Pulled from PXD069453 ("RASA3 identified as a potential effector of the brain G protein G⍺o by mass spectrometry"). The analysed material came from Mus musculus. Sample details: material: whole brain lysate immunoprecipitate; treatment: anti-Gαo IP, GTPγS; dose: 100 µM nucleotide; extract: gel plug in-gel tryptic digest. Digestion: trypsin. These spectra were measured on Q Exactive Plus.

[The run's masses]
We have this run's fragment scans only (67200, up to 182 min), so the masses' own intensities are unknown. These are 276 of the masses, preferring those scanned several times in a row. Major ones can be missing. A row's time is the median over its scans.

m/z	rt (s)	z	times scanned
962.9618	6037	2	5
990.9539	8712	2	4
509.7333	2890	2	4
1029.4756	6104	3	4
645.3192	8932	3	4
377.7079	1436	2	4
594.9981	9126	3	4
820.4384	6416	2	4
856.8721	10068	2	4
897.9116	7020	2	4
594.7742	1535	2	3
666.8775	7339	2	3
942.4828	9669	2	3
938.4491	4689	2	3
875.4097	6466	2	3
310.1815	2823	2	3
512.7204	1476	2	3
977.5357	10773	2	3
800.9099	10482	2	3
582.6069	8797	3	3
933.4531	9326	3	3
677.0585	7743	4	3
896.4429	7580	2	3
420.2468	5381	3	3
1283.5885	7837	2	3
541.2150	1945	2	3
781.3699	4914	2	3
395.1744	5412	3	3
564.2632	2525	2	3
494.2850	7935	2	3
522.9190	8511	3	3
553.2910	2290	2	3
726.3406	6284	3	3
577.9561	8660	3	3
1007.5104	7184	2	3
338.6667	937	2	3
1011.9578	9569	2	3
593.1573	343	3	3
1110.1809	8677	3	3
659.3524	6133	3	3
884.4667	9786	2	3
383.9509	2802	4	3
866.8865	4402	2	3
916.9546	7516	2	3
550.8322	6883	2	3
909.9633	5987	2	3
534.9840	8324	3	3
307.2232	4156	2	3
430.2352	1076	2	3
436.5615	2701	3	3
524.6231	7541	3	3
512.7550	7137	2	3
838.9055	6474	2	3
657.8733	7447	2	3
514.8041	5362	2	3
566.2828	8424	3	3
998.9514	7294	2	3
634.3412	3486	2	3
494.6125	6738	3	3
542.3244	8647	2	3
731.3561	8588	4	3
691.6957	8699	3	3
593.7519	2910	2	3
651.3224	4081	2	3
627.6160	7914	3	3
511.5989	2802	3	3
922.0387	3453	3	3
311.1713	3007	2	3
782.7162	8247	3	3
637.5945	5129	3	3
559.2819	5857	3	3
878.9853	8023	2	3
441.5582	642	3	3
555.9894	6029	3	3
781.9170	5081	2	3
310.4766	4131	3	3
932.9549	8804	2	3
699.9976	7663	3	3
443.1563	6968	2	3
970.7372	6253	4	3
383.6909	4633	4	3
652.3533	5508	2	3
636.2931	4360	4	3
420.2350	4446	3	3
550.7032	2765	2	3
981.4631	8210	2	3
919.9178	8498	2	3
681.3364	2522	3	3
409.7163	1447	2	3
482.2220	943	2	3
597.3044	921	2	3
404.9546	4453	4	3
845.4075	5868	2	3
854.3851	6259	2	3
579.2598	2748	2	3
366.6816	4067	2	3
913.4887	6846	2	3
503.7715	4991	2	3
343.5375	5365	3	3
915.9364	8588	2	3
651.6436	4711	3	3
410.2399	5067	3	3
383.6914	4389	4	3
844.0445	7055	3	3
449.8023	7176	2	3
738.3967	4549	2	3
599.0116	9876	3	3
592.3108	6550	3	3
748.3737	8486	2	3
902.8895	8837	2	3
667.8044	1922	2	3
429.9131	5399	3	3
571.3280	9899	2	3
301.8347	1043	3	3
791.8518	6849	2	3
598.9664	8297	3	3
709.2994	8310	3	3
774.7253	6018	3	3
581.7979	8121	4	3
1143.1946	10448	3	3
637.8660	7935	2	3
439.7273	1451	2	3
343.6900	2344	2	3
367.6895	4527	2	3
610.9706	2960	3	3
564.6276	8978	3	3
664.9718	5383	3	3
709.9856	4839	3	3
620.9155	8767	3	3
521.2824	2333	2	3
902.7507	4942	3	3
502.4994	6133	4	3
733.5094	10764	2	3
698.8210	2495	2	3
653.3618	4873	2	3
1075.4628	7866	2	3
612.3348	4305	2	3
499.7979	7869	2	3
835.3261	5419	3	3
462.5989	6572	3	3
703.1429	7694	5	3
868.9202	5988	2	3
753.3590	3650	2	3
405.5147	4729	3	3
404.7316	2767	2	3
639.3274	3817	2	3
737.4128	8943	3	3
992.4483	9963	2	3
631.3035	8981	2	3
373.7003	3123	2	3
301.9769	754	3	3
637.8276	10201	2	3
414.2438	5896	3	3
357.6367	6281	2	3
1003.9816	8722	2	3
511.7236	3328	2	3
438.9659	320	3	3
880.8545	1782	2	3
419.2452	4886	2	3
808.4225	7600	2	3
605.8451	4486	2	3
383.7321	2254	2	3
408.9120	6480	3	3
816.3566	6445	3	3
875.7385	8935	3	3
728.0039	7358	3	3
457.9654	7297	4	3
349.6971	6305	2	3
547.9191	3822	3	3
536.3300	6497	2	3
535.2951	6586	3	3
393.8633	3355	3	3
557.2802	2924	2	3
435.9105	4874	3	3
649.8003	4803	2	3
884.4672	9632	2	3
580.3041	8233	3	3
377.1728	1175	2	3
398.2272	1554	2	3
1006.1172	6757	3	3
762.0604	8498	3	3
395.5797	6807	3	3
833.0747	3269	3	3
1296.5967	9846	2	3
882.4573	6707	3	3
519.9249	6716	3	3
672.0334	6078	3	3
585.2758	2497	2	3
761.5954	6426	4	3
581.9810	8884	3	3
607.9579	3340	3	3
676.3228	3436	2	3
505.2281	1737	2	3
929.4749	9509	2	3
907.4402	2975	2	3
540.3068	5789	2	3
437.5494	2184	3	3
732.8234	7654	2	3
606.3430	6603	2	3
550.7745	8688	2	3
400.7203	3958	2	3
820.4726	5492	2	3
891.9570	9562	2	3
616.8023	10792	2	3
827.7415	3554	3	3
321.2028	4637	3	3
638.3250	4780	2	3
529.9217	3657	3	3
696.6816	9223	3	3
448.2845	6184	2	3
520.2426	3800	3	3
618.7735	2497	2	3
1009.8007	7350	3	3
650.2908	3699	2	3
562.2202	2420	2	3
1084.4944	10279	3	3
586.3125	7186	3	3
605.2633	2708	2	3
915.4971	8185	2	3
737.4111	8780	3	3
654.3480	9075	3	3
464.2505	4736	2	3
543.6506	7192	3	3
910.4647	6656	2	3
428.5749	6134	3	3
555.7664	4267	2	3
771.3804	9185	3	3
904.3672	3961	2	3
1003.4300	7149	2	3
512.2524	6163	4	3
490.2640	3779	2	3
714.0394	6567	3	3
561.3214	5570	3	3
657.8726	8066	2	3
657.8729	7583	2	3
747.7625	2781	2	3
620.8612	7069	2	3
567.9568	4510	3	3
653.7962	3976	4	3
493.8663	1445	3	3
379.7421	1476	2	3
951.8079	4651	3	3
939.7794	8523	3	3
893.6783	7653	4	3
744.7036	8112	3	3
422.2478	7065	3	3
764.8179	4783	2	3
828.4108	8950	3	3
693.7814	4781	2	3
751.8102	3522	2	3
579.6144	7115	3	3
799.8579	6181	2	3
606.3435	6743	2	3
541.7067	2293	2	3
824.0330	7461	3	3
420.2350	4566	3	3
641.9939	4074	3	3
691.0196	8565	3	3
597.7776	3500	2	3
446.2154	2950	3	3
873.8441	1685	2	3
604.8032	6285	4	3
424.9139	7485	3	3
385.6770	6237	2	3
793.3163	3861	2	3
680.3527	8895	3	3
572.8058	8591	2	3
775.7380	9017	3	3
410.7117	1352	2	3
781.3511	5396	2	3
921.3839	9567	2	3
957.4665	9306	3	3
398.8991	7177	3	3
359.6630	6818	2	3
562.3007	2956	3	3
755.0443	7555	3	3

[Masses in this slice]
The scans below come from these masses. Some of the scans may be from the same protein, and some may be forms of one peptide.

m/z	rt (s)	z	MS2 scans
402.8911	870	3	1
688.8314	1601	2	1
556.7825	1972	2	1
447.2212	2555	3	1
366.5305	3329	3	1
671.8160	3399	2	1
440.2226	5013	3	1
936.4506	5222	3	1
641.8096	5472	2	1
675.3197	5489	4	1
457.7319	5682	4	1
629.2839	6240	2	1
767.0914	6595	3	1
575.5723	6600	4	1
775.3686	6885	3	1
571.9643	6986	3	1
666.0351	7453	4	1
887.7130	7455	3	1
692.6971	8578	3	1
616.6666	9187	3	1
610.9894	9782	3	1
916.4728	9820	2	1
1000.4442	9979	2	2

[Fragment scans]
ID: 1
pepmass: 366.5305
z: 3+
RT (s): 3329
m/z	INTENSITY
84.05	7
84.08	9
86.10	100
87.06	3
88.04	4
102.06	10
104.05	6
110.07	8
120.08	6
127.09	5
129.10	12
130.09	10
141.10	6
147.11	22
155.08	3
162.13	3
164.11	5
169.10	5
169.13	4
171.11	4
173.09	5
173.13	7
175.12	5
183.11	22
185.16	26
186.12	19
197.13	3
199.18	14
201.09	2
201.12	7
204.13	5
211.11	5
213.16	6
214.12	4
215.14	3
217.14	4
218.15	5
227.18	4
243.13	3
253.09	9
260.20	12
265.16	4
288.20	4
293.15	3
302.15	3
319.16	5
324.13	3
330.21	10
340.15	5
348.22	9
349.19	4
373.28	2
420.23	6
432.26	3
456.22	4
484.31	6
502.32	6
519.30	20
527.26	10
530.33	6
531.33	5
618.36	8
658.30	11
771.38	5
Identified fragments: 84.08 is immonium K-NH3; 86.10 is immonium L/I; 87.06 is a1; 88.04 is immonium D; 104.05 is immonium M; 110.07 is immonium H; 129.10 is y1-H2O; 130.09 is y1-NH3; 147.11 is y1; 186.12 is a2; 204.13 is y2; 214.12 is b2; 319.16 is y3; 324.13 is internal-AHD; 456.22 is y4; 527.26 is y5; 658.30 is y6; 771.38 is y7
Candidate: NVILMAHDGK
Certainty: 99%
From: WD repeat-containing protein 7 (Wdr7, Q920I9)

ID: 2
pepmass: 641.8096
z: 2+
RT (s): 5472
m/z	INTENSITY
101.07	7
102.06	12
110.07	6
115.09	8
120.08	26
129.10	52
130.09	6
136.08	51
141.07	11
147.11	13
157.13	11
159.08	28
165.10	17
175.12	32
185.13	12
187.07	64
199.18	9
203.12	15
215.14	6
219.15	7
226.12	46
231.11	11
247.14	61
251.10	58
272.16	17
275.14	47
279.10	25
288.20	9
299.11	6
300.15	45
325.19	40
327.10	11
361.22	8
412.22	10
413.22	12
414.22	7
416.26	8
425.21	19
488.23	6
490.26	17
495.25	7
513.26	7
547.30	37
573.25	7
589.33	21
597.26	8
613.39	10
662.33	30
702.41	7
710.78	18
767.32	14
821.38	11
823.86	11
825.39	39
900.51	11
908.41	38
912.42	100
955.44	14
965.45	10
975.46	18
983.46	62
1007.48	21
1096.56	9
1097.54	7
Identified fragments: 101.07 is immonium Q; 102.06 is immonium E; 136.08 is immonium Y; 159.08 is a2; 175.12 is y1; 187.07 is b2; 272.16 is a3; 288.20 is y2; 300.15 is b3; 416.26 is y3; 547.30 is y4; 662.33 is y5; 825.39 is y6; 912.42 is y7; 965.45 is y8-H2O; 983.46 is y8
Candidate: GELASYDMQLR
Certainty: 99%
From: Isocitrate dehydrogenase [NAD] subunit, mitochondrial (Idh3b, Q91VA7)

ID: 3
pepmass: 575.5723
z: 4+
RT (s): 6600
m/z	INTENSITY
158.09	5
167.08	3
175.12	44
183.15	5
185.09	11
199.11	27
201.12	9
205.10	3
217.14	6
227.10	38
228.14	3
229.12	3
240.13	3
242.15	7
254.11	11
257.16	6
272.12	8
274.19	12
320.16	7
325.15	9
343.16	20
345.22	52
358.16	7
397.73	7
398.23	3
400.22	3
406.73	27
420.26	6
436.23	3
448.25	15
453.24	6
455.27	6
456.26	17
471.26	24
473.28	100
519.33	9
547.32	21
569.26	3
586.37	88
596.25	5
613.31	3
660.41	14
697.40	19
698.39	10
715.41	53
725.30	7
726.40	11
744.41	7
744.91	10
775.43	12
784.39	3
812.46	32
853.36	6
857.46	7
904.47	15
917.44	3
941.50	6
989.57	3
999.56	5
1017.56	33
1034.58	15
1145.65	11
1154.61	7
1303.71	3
Identified fragments: 158.09 is y1-NH3; 167.08 is internal-PS-H2O; 175.12 is y1; 185.09 is internal-PS; 199.11 is internal-PE-CO; 201.12 is internal-LD-CO; 227.10 is internal-PE; 229.12 is internal-LD; 242.15 is internal-LQ; 254.11 is internal-PSS-H2O; 257.16 is y2-NH3; 272.12 is internal-PSS; 274.19 is y2; 320.16 is internal-YGV; 343.16 is internal-PSSA; 345.22 is y3; 358.16 is internal-LDE; 397.73 is y7-H2O++; 400.22 is internal-KPSS; 406.73 is y7++; 420.26 is a4; 448.25 is b4; 455.27 is y4-H2O; 456.26 is y4-NH3; 473.28 is y4; 519.33 is a5; 547.32 is b5; 586.37 is y5; 660.41 is b6; 697.40 is y6-H2O; 698.39 is y13++; 715.41 is y6; 744.41 is b14++; 744.91 is b14++ isotope; 775.43 is b7; 812.46 is y7; 857.46 is b16++; 904.47 is b8; 999.56 is b9-H2O; 1017.56 is b9; 1145.65 is b10; 1154.61 is y11
Candidate: KYGVVLDEIKPSSAPELQAVR
Certainty: 99%
From: Coatomer subunit epsilon (Cope, O89079)

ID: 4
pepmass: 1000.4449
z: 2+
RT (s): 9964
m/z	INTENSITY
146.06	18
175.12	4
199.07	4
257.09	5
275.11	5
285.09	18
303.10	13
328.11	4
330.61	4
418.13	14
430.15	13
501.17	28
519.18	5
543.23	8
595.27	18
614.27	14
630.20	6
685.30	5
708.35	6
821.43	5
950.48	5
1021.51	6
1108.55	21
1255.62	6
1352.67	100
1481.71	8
Identified fragments: no ion series assigned
Candidate: unassigned

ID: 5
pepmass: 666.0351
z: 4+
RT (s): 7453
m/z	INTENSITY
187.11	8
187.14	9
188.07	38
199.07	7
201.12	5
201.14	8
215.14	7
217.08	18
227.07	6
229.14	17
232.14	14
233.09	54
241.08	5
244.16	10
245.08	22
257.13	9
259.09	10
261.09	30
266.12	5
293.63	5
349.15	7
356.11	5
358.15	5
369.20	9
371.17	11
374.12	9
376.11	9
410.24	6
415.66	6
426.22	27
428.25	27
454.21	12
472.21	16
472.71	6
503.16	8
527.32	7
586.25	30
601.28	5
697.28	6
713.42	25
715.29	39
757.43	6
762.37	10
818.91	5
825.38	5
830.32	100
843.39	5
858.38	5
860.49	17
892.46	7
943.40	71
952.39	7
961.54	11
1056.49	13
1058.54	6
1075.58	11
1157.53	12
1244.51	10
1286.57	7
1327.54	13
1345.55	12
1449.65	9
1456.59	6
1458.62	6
Identified fragments: 187.14 is internal-TI-CO; 215.14 is internal-TI; 217.08 is internal-ED-CO; 227.07 is internal-ED-H2O; 232.14 is y2; 233.09 is a2; 241.08 is internal-EE-H2O; 245.08 is internal-ED; 259.09 is internal-EE; 261.09 is b2; 266.12 is internal-HQ; 293.63 is y5++; 349.15 is y6-H2O++; 356.11 is internal-EDE-H2O; 358.15 is y6++; 369.20 is y3; 374.12 is internal-EDE; 376.11 is b3; 415.66 is y7++; 426.22 is y4; 472.21 is y8++; 503.16 is internal-EDEE; 586.25 is y5; 697.28 is y6-H2O; 715.29 is y6; 830.32 is y7; 943.40 is y8; 1056.49 is y9; 1157.53 is y10; 1286.57 is y11; 1449.65 is y12
Candidate: MEDEEELAHQYETIIDEC[Carbamidomethyl]GHGR
Certainty: 99%
From: Synaptic vesicle glycoprotein 2B (Sv2b, Q8BG39)

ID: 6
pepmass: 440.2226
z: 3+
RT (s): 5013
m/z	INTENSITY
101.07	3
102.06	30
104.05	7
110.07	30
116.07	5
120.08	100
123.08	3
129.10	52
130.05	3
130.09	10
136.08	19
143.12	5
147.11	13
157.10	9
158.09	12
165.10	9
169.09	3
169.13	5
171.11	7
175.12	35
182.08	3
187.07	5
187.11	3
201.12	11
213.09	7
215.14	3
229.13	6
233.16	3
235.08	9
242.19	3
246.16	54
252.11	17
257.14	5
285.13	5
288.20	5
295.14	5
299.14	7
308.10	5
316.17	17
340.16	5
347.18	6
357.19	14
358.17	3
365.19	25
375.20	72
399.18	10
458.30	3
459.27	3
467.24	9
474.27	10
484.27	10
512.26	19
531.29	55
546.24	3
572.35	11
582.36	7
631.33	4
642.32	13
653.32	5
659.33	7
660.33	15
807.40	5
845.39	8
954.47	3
Identified fragments: 102.06 is immonium E; 110.07 is immonium H; 120.08 is immonium F; 129.10 is internal-GV-CO; 157.10 is internal-GV; 158.09 is y1-NH3; 175.12 is y1; 187.07 is internal-EG; 229.13 is y2-NH3; 246.16 is y2; 252.11 is internal-NH; 257.14 is internal-HF-CO; 285.13 is internal-HF; 295.14 is internal-FF; 347.18 is b3-H2O; 357.19 is y3-H2O; 358.17 is y3-NH3; 365.19 is b3; 375.20 is y3; 399.18 is internal-NHF; 474.27 is y4; 484.27 is a4; 512.26 is b4; 531.29 is y5; 546.24 is internal-NHFF; 642.32 is y6-H2O; 659.33 is b5; 660.33 is y6; 807.40 is y7; 845.39 is b7; 954.47 is y8
Candidate: LNHFFEGVEAR
Certainty: 99%
From: Exocyst complex component 1 (Exoc1, Q8R3S6)

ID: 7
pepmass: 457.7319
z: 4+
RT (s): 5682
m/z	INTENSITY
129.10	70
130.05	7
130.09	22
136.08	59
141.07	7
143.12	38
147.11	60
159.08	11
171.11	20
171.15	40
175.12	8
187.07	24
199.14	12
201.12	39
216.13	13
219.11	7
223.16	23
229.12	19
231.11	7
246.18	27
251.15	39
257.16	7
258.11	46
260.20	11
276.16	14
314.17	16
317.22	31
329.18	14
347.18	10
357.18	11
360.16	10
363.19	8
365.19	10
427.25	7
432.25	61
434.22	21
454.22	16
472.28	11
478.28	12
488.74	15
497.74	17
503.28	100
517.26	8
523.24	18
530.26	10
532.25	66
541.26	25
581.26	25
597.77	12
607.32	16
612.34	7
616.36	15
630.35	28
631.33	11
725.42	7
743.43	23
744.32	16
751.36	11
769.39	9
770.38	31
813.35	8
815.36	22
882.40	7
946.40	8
Identified fragments: 129.10 is y1-H2O; 130.09 is y1-NH3; 136.08 is immonium Y; 143.12 is internal-AV-CO; 147.11 is y1; 159.08 is internal-AD-CO; 171.11 is internal-AV; 187.07 is internal-AD; 223.16 is a2; 246.18 is y2; 251.15 is b2; 258.11 is internal-ADA; 317.22 is y3; 347.18 is b3-H2O; 357.18 is internal-NLE; 365.19 is b3; 432.25 is y4; 454.22 is b7++; 478.28 is b4; 488.74 is b8-H2O++; 497.74 is b8++; 503.28 is y5; 532.25 is b9-H2O++; 541.26 is b9++; 597.77 is b10-H2O++; 607.32 is b5; 616.36 is y6; 770.38 is b6
Candidate: HLNLEYHSSMIADAVK
Certainty: 99%
From: Isocitrate dehydrogenase [NAD] subunit, mitochondrial (Idh3b, Q91VA7)

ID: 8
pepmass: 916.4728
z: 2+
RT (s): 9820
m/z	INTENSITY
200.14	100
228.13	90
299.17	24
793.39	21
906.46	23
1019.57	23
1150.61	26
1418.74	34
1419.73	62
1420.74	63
Identified fragments: 200.14 is a2; 228.13 is b2; 299.17 is b3; 793.39 is y7; 906.46 is y8; 1019.57 is y9; 1150.61 is y10; 1419.73 is y13; 1420.74 is y13 isotope
Candidate: NIANPTAMLLSATN[Deamidated]MLR
Certainty: 80%
Other contenders: something unlisted (20%)
From: Isocitrate dehydrogenase [NAD] subunit, mitochondrial (Idh3b, Q91VA7), if the peptide is right

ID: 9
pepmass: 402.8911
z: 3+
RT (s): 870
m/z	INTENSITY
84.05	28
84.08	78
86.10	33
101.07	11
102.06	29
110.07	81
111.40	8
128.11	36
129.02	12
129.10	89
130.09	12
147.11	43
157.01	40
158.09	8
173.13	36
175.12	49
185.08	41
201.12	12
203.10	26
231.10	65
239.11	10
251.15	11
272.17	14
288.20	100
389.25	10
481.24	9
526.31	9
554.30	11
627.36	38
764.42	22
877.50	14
Identified fragments: 84.05 is immonium E-H2O; 84.08 is immonium K-NH3; 86.10 is immonium L/I; 102.06 is immonium E; 110.07 is immonium H; 129.10 is y1-H2O; 130.09 is y1-NH3; 147.11 is y1; 173.13 is a2; 201.12 is b2; 389.25 is y3; 526.31 is y4; 554.30 is y9++; 627.36 is y5; 764.42 is y6; 877.50 is y7
Candidate: VTEIHTHNKK
Certainty: 99%
From: Tumor necrosis factor alpha-induced protein 8-like protein 3 (Tnfaip8l3, Q3TBL6)

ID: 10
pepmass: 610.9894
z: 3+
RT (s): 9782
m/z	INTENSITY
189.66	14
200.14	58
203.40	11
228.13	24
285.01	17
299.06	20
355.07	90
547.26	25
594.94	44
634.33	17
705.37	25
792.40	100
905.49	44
Identified fragments: 200.14 is a2; 228.13 is b2; 634.33 is y5; 705.37 is y6; 792.40 is y7; 905.49 is y8
Candidate: NIANPTAMLLSATNMLR
Certainty: 90%
From: Isocitrate dehydrogenase [NAD] subunit, mitochondrial (Idh3b, Q91VA7)

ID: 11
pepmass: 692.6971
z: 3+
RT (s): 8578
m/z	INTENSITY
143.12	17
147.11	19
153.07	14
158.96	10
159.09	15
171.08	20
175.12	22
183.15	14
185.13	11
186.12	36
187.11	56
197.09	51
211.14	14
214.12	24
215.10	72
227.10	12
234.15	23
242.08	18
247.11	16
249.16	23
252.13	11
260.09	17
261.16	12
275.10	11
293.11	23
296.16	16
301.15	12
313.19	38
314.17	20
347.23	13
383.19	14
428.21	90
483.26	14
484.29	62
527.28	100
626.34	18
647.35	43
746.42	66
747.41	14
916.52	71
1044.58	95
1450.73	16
Identified fragments: 147.11 is y1; 186.12 is internal-VN-CO; 187.11 is a2; 197.09 is b2-H2O; 214.12 is internal-VN; 215.10 is b2; 234.15 is y2; 242.08 is internal-GDS-H2O; 260.09 is internal-GDS; 296.16 is b3-H2O; 301.15 is internal-SVN; 313.19 is internal-VNV; 314.17 is b3; 347.23 is y3; 428.21 is b4; 484.29 is y4; 527.28 is b5; 626.34 is b6; 647.35 is y5; 746.42 is y6; 916.52 is y8; 1044.58 is y10; 1450.73 is y14
Candidate: [Delta:H(2)C(2)]-TSVNVVGDSFGAGIVYHLSK
Certainty: 90%
From: Excitatory amino acid transporter 2 (Slc1a2, P43006)

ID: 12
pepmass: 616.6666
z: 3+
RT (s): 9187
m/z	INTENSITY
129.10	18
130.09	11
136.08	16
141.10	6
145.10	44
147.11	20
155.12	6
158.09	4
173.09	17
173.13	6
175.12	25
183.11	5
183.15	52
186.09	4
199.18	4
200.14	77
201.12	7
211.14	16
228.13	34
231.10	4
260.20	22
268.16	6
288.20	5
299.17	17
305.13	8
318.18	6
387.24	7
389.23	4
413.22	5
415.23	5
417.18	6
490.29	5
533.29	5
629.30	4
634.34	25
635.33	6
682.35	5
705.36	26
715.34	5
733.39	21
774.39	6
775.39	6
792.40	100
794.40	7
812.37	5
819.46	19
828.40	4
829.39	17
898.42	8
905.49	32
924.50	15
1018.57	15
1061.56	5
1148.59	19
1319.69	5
Identified fragments: 129.10 is y1-H2O; 130.09 is y1-NH3; 145.10 is a2; 147.11 is y1; 173.09 is b2; 260.20 is y2; 268.16 is internal-PLG; 318.18 is internal-LGF; 415.23 is internal-PLGF; 490.29 is y4; 733.39 is y13++; 819.46 is y7-H2O; 924.50 is b9; 1061.56 is y9; 1148.59 is y10
Candidate: TAPLGFISHSFSLTELK
Certainty: 99%
From: RIKEN cDNA 2700097O09 gene (2700097O09Rik, Q6PGK3)
Probably co-isolated: NIANPTAM[Oxidation]LLSATNMLR [z=3] - 175.12 is y1; 228.13 is b2; 288.20 is y2; 299.17 is b3; 533.29 is y4; 634.34 is y5; 682.35 is b7; 792.40 is y7; 829.39 is b8; 905.49 is y8; 1018.57 is y9

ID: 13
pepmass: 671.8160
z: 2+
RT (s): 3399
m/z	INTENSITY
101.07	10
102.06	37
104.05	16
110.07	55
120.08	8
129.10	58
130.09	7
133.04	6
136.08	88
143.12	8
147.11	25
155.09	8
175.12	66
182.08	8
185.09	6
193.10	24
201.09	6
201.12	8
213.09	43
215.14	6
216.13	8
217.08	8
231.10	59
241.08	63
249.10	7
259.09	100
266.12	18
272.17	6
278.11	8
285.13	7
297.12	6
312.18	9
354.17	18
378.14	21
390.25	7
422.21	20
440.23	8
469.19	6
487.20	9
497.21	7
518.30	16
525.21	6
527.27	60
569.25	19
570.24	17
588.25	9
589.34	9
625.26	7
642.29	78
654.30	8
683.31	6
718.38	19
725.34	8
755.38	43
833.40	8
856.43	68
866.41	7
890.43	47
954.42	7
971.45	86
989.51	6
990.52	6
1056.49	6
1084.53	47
Identified fragments: 101.07 is immonium Q; 102.06 is a1; 110.07 is immonium H; 175.12 is y1; 215.14 is internal-TI; 217.08 is internal-DT; 231.10 is a2; 241.08 is b2-H2O; 259.09 is b2; 266.12 is internal-QH; 312.18 is y2; 354.17 is b3-H2O; 440.23 is y3; 469.19 is b4-H2O; 487.20 is b4; 527.27 is y4; 570.24 is b5-H2O; 588.25 is b5; 625.26 is y5-NH3; 642.29 is y5; 755.38 is y6; 856.43 is y7; 954.42 is y8-NH3; 971.45 is y8; 1084.53 is y9
Candidate: [Acetyl]-SELDTIDSQHR
Certainty: 85%
Other contenders: something unlisted (15%)
From: Excitatory amino acid transporter 2 (Slc1a2, P43006)

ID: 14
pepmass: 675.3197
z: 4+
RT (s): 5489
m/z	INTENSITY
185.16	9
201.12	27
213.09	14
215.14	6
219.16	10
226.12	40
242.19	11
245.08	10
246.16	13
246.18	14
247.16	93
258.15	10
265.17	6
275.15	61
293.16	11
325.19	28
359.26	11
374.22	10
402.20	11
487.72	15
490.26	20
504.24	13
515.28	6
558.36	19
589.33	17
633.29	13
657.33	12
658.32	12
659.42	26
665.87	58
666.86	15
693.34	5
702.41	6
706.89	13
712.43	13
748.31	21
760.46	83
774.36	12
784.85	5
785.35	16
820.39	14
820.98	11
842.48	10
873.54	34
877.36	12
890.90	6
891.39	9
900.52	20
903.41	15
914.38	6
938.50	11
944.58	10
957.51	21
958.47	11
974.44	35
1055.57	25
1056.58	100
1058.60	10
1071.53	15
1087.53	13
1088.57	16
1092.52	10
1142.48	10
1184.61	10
Identified fragments: 213.09 is b2-H2O; 246.16 is y2; 504.24 is y4; 633.29 is y5; 748.31 is y6; 877.36 is y7
Candidate: ETIKENIKEHLLDEEEDEEEAR
Certainty: 60%
Other contenders: something unlisted (40%)
From: WD repeat-containing protein 7 (Wdr7, Q920I9), if the peptide is right

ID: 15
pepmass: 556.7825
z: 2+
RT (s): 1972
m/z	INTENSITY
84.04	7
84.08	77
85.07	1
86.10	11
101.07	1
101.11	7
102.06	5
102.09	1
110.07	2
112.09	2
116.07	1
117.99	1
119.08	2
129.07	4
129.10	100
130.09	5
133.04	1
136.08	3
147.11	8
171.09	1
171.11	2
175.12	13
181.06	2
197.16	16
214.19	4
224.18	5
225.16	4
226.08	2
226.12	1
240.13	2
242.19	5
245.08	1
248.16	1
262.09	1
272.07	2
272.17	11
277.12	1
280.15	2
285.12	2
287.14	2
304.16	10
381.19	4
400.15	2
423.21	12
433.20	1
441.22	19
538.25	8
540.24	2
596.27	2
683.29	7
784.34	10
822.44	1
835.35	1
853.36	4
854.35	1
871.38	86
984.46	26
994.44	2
Identified fragments: 84.04 is immonium E-H2O; 84.08 is immonium K-NH3; 86.10 is immonium L/I; 101.11 is a1; 102.06 is immonium E; 112.09 is immonium R-NH3; 136.08 is immonium Y; 175.12 is y1; 214.19 is a2; 224.18 is b2-H2O; 225.16 is b2-NH3; 242.19 is b2; 287.14 is y2-NH3; 304.16 is y2; 433.20 is y3; 596.27 is y4; 683.29 is y5; 784.34 is y6; 853.36 is y7-H2O; 854.35 is y7-NH3; 871.38 is y7; 984.46 is y8
Candidate: KISTSYEER
Certainty: 99%
From: WD repeat-containing protein 7 (Wdr7, Q920I9)

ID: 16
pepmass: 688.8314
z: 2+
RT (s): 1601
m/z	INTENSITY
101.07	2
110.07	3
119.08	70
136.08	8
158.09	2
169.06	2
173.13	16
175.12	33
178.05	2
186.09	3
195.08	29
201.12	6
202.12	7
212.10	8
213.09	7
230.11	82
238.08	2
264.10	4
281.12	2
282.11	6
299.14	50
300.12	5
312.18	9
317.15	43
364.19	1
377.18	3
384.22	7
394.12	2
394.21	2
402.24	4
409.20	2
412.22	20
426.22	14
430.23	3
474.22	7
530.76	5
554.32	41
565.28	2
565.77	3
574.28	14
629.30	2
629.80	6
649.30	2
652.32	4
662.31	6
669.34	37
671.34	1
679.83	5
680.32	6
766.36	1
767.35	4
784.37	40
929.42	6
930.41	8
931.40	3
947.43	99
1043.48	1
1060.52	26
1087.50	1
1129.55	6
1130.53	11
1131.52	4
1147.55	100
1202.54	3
Identified fragments: 101.07 is immonium Q; 110.07 is immonium H; 136.08 is immonium Y; 158.09 is y1-NH3; 173.13 is internal-SI-CO; 175.12 is y1; 201.12 is internal-SI; 202.12 is a2; 212.10 is b2-H2O; 213.09 is b2-NH3; 230.11 is b2; 299.14 is b3-H2O; 300.12 is b3-NH3; 312.18 is y2; 317.15 is b3; 364.19 is internal-SIY; 394.12 is internal-YDD; 402.24 is a4; 409.20 is y3-NH3; 412.22 is b4-H2O; 426.22 is y3; 430.23 is b4; 474.22 is y7++; 530.76 is y8++; 554.32 is y4; 565.28 is y9-H2O++; 565.77 is y9-NH3++; 574.28 is y9++; 629.30 is y10-H2O++; 629.80 is y10-NH3++; 652.32 is y5-NH3; 669.34 is y5; 679.83 is p-H2O++; 680.32 is p-NH3++; 766.36 is y6-H2O; 784.37 is y6; 929.42 is y7-H2O; 930.41 is y7-NH3; 947.43 is y7; 1043.48 is y8-NH3; 1060.52 is y8; 1129.55 is y9-H2O; 1130.53 is y9-NH3; 1147.55 is y9; 1202.54 is b10
Candidate: TQSIYDDKNHR
Certainty: 99%
From: Excitatory amino acid transporter 2 (Slc1a2, P43006)

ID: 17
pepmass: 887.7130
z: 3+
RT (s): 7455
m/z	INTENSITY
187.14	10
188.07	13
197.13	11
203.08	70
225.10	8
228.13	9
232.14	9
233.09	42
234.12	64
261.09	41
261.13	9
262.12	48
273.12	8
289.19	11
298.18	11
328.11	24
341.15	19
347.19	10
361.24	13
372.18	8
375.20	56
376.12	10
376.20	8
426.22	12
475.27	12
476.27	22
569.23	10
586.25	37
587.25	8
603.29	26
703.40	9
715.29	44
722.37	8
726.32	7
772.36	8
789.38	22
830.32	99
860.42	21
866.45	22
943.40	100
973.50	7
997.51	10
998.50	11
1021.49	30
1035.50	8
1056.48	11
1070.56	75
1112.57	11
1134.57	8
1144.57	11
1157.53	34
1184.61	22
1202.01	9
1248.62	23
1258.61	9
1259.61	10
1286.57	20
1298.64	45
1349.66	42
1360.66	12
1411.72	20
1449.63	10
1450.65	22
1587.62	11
The same neutral mass as scan 5, at another charge and at about the same time. Recurring here: scan 5's y5, y6, y7, y8, y9, y10, y11 and y12.
Identified fragments: 232.14 is y2; 233.09 is a2; 261.09 is b2; 376.12 is b3; 426.22 is y4; 569.23 is y5-NH3; 586.25 is y5; 715.29 is y6; 830.32 is y7; 943.40 is y8; 1056.48 is y9; 1157.53 is y10; 1286.57 is y11; 1449.63 is y12; 1587.62 is b13-H2O
Candidate: MEDEEELAHQYETIIDEC[Carbamidomethyl]GHGR
Certainty: 99%
From: Synaptic vesicle glycoprotein 2B (Sv2b, Q8BG39)

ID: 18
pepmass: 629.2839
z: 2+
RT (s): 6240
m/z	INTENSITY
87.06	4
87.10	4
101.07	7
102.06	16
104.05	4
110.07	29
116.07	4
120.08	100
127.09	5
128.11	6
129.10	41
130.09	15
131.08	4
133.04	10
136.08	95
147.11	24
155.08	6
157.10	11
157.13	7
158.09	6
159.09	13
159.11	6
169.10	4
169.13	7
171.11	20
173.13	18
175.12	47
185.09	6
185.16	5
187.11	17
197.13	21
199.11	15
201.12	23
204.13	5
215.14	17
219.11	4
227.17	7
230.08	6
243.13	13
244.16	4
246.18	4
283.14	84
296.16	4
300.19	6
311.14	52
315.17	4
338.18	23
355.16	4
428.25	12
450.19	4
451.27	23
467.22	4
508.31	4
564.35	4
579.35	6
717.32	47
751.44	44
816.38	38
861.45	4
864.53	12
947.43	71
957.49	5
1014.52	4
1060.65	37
Identified fragments: 102.06 is immonium E; 104.05 is immonium M; 120.08 is immonium F; 136.08 is immonium Y; 158.09 is y1-NH3; 159.11 is internal-VS-CO; 169.10 is internal-VS-H2O; 175.12 is y1; 187.11 is internal-VS; 283.14 is a2; 311.14 is b2; 450.19 is y3-NH3; 467.22 is y3; 717.32 is y5; 816.38 is y6; 947.43 is y7
Candidate: FYMVSYYER
Certainty: 99%
From: WD repeat-containing protein 7 (Wdr7, Q920I9)
Probably co-isolated: TPPVLPAPLTPR [z=2] - 199.11 is b2; 296.16 is b3; 508.31 is b5; 751.44 is y7; 864.53 is y8; 1060.65 is y10

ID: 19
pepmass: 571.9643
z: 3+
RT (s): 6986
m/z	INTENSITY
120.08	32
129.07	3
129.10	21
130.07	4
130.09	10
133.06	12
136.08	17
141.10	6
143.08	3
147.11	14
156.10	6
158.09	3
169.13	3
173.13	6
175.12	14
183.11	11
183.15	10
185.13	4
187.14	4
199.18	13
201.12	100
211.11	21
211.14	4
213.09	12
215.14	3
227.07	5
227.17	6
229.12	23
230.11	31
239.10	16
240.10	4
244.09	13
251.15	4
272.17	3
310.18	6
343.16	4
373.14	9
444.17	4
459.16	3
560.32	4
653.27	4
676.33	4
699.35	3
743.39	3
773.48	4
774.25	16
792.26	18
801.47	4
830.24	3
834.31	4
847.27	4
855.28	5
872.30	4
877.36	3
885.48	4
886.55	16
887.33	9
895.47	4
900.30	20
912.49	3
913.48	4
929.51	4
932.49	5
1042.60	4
Identified fragments: 129.10 is y1-H2O; 130.09 is y1-NH3; 136.08 is immonium Y; 147.11 is y1; 201.12 is a2; 211.11 is b2-H2O; 229.12 is b2; 310.18 is y2; 373.14 is internal-DQE; 444.17 is internal-DQEA; 560.32 is y4; 743.39 is y12++; 801.47 is y6; 912.49 is y7-NH3; 929.51 is y7; 1042.60 is y8
Candidate: DIDQEALQQIHLYK
Certainty: 99%
From: RIKEN cDNA 2700097O09 gene (2700097O09Rik, Q6PGK3)

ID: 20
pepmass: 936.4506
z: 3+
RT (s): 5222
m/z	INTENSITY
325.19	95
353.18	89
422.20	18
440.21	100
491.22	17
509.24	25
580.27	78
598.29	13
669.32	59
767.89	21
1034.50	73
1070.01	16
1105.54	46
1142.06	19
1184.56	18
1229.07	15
Identified fragments: 325.19 is a4; 353.18 is b4; 422.20 is b5-H2O; 440.21 is b5; 509.24 is b6-H2O; 580.27 is b7-H2O; 598.29 is b7; 669.32 is b8; 767.89 is y14++; 1034.50 is y19++; 1070.01 is y20++; 1105.54 is y21++; 1184.56 is y23++
Candidate: [Gln->pyro-Glu]-QAGLSSAAAPFSSDSPRPTHPSPQSSTR
Certainty: 60%
Other contenders: something unlisted (40%)
From: Calmodulin-regulated spectrin-associated protein 2 (Camsap2, Q8C1B1), if the peptide is right

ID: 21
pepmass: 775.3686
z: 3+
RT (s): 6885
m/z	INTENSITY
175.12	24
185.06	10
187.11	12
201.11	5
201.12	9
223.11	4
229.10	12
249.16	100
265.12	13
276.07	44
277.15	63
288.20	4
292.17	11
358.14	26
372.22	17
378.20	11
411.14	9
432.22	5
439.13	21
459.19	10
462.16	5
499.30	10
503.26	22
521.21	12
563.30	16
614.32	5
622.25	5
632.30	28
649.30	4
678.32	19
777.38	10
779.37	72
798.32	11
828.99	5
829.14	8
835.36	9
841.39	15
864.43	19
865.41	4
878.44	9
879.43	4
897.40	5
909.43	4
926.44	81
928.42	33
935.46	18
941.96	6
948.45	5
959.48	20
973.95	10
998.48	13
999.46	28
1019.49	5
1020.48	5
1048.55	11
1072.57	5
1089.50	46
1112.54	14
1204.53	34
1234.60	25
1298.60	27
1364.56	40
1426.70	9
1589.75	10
Identified fragments: 175.12 is y1; 249.16 is a2; 277.15 is b2; 288.20 is y2; 358.14 is internal-PME; 378.20 is b3; 459.19 is internal-TPME; 499.30 is y4-CH4SO; 521.21 is internal-PMEY; 563.30 is y4; 678.32 is y5; 777.38 is y6-CH4SO; 841.39 is y6; 864.43 is y7-CH4SO; 928.42 is y7; 935.46 is y8-CH4SO; 941.96 is y16-CH4SO++; 973.95 is y16++; 999.46 is y8; 1048.55 is y9-CH4SO; 1112.54 is y9; 1234.60 is y11-CH4SO; 1298.60 is y11; 1426.70 is y12; 1589.75 is y13
Candidate: IYTPMEYKGELASYDM[Oxidation]QLR
Certainty: 99%
From: Isocitrate dehydrogenase [NAD] subunit, mitochondrial (Idh3b, Q91VA7)

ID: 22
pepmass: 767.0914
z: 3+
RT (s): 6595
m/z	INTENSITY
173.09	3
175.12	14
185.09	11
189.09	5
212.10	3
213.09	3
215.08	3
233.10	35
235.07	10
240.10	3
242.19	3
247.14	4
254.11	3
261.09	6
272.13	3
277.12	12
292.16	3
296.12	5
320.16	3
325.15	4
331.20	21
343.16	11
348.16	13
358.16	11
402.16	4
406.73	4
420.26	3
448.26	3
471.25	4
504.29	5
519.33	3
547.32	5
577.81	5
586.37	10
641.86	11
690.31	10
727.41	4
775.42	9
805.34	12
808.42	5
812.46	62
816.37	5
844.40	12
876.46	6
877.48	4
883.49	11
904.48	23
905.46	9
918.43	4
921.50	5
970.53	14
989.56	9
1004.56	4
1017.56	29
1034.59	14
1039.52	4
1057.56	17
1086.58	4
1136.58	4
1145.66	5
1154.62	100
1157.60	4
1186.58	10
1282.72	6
Same neutral mass as scan 3, at another charge and at about the same time. Shared peaks include scan 3's b8, b9, b10, y1, y5, y7, y7++ and y11.
Identified fragments: 175.12 is y1; 185.09 is internal-PS; 242.19 is internal-IK; 254.11 is internal-PSS-H2O; 272.13 is internal-PSS; 292.16 is b2; 320.16 is internal-YGV; 343.16 is internal-PSSA; 358.16 is internal-LDE; 406.73 is y7++; 448.26 is b4; 471.25 is internal-LDEI; 519.33 is a5; 547.32 is b5; 577.81 is y11++; 586.37 is y5; 641.86 is y12++; 775.42 is b7; 812.46 is y7; 883.49 is y8; 904.48 is b8; 970.53 is y9; 989.56 is a9; 1004.56 is y19++; 1017.56 is b9; 1057.56 is y10; 1145.66 is b10; 1154.62 is y11; 1282.72 is y12
Candidate: KYGVVLDEIKPSSAPELQAVR
Certainty: 99%
From: Coatomer subunit epsilon (Cope, O89079)

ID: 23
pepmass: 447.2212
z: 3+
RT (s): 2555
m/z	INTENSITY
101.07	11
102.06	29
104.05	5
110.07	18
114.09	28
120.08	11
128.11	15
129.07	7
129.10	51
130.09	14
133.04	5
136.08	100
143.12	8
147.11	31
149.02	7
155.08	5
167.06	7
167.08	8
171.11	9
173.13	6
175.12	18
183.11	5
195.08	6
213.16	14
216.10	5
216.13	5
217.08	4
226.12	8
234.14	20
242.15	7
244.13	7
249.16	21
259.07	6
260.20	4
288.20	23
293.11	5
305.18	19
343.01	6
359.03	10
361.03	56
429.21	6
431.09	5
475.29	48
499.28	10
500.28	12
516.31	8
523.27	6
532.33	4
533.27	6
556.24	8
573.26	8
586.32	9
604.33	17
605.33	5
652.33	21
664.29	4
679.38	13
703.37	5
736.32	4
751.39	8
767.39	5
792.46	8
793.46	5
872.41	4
Identified fragments: 102.06 is immonium E; 129.10 is y1-H2O; 130.09 is y1-NH3; 136.08 is immonium Y; 147.11 is y1; 216.13 is a2; 226.12 is b2-H2O; 234.14 is y2; 242.15 is internal-GLA; 244.13 is b2; 305.18 is y3; 475.29 is y5; 556.24 is b5-NH3; 573.26 is b5; 586.32 is y6-H2O; 604.33 is y6; 736.32 is b6; 767.39 is y7
Candidate: DKNTNYEGLASK
Certainty: 99%
From: Diacylglycerol kinase epsilon (Dgke, Q9R1C6)

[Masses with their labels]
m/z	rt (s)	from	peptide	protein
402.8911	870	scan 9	VTEIHTHNKK	Tnfaip8l3
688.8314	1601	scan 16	TQSIYDDKNHR	Slc1a2
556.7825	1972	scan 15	KISTSYEER	Wdr7
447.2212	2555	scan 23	DKNTNYEGLASK	Dgke
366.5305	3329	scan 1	NVILMAHDGK	Wdr7
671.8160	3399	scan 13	[Acetyl]-SELDTIDSQHR	Slc1a2
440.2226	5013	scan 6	LNHFFEGVEAR	Exoc1
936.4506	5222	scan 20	[Gln->pyro-Glu]-QAGLSSAAAPFSSDSPRPTHPSPQSSTR (uncertain)	Camsap2, if the peptide is right
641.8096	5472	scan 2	GELASYDMQLR	Idh3b
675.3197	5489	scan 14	ETIKENIKEHLLDEEEDEEEAR (uncertain)	Wdr7, if the peptide is right
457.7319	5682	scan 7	HLNLEYHSSMIADAVK	Idh3b
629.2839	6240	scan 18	FYMVSYYER	Wdr7
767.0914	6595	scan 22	KYGVVLDEIKPSSAPELQAVR	Cope
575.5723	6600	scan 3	KYGVVLDEIKPSSAPELQAVR	Cope
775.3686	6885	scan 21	IYTPMEYKGELASYDM[Oxidation]QLR	Idh3b
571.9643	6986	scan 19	DIDQEALQQIHLYK	RIKEN cDNA 2700097O09 gene (Q6PGK3)
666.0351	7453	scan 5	MEDEEELAHQYETIIDEC[Carbamidomethyl]GHGR	Sv2b
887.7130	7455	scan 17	MEDEEELAHQYETIIDEC[Carbamidomethyl]GHGR	Sv2b
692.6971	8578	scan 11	[Delta:H(2)C(2)]-TSVNVVGDSFGAGIVYHLSK	Slc1a2
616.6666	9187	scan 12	TAPLGFISHSFSLTELK	RIKEN cDNA 2700097O09 gene (Q6PGK3)
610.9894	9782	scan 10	NIANPTAMLLSATNMLR	Idh3b
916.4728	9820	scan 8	NIANPTAMLLSATN[Deamidated]MLR (uncertain)	Idh3b, if the peptide is right
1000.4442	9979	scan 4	unknown	-

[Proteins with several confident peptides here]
- Scans 1, 15 and 18: 3 peptides of WD repeat-containing protein 7 (Wdr7, Q920I9). These scans cover residues 1111-1119, 1355-1363 and 1474-1483 of its 1489 residues. Scan 14 may belong here too.
- Scans 2, 7, 10 and 21: 4 peptides of Isocitrate dehydrogenase [NAD] subunit, mitochondrial (Idh3b, Q91VA7). These scans cover residues 114-132 and 317-349 of its 384 residues. Scan 8 may belong here too.
- Scans 11, 13 and 16: 3 peptides of Excitatory amino acid transporter 2 (Slc1a2, P43006). These scans cover residues 478-508 and 518-528 of its 572 residues.
- Scans 12 and 19: 2 peptides of RIKEN cDNA 2700097O09 gene (2700097O09Rik, Q6PGK3). These scans cover residues 116-132 and 286-299 of its 301 residues.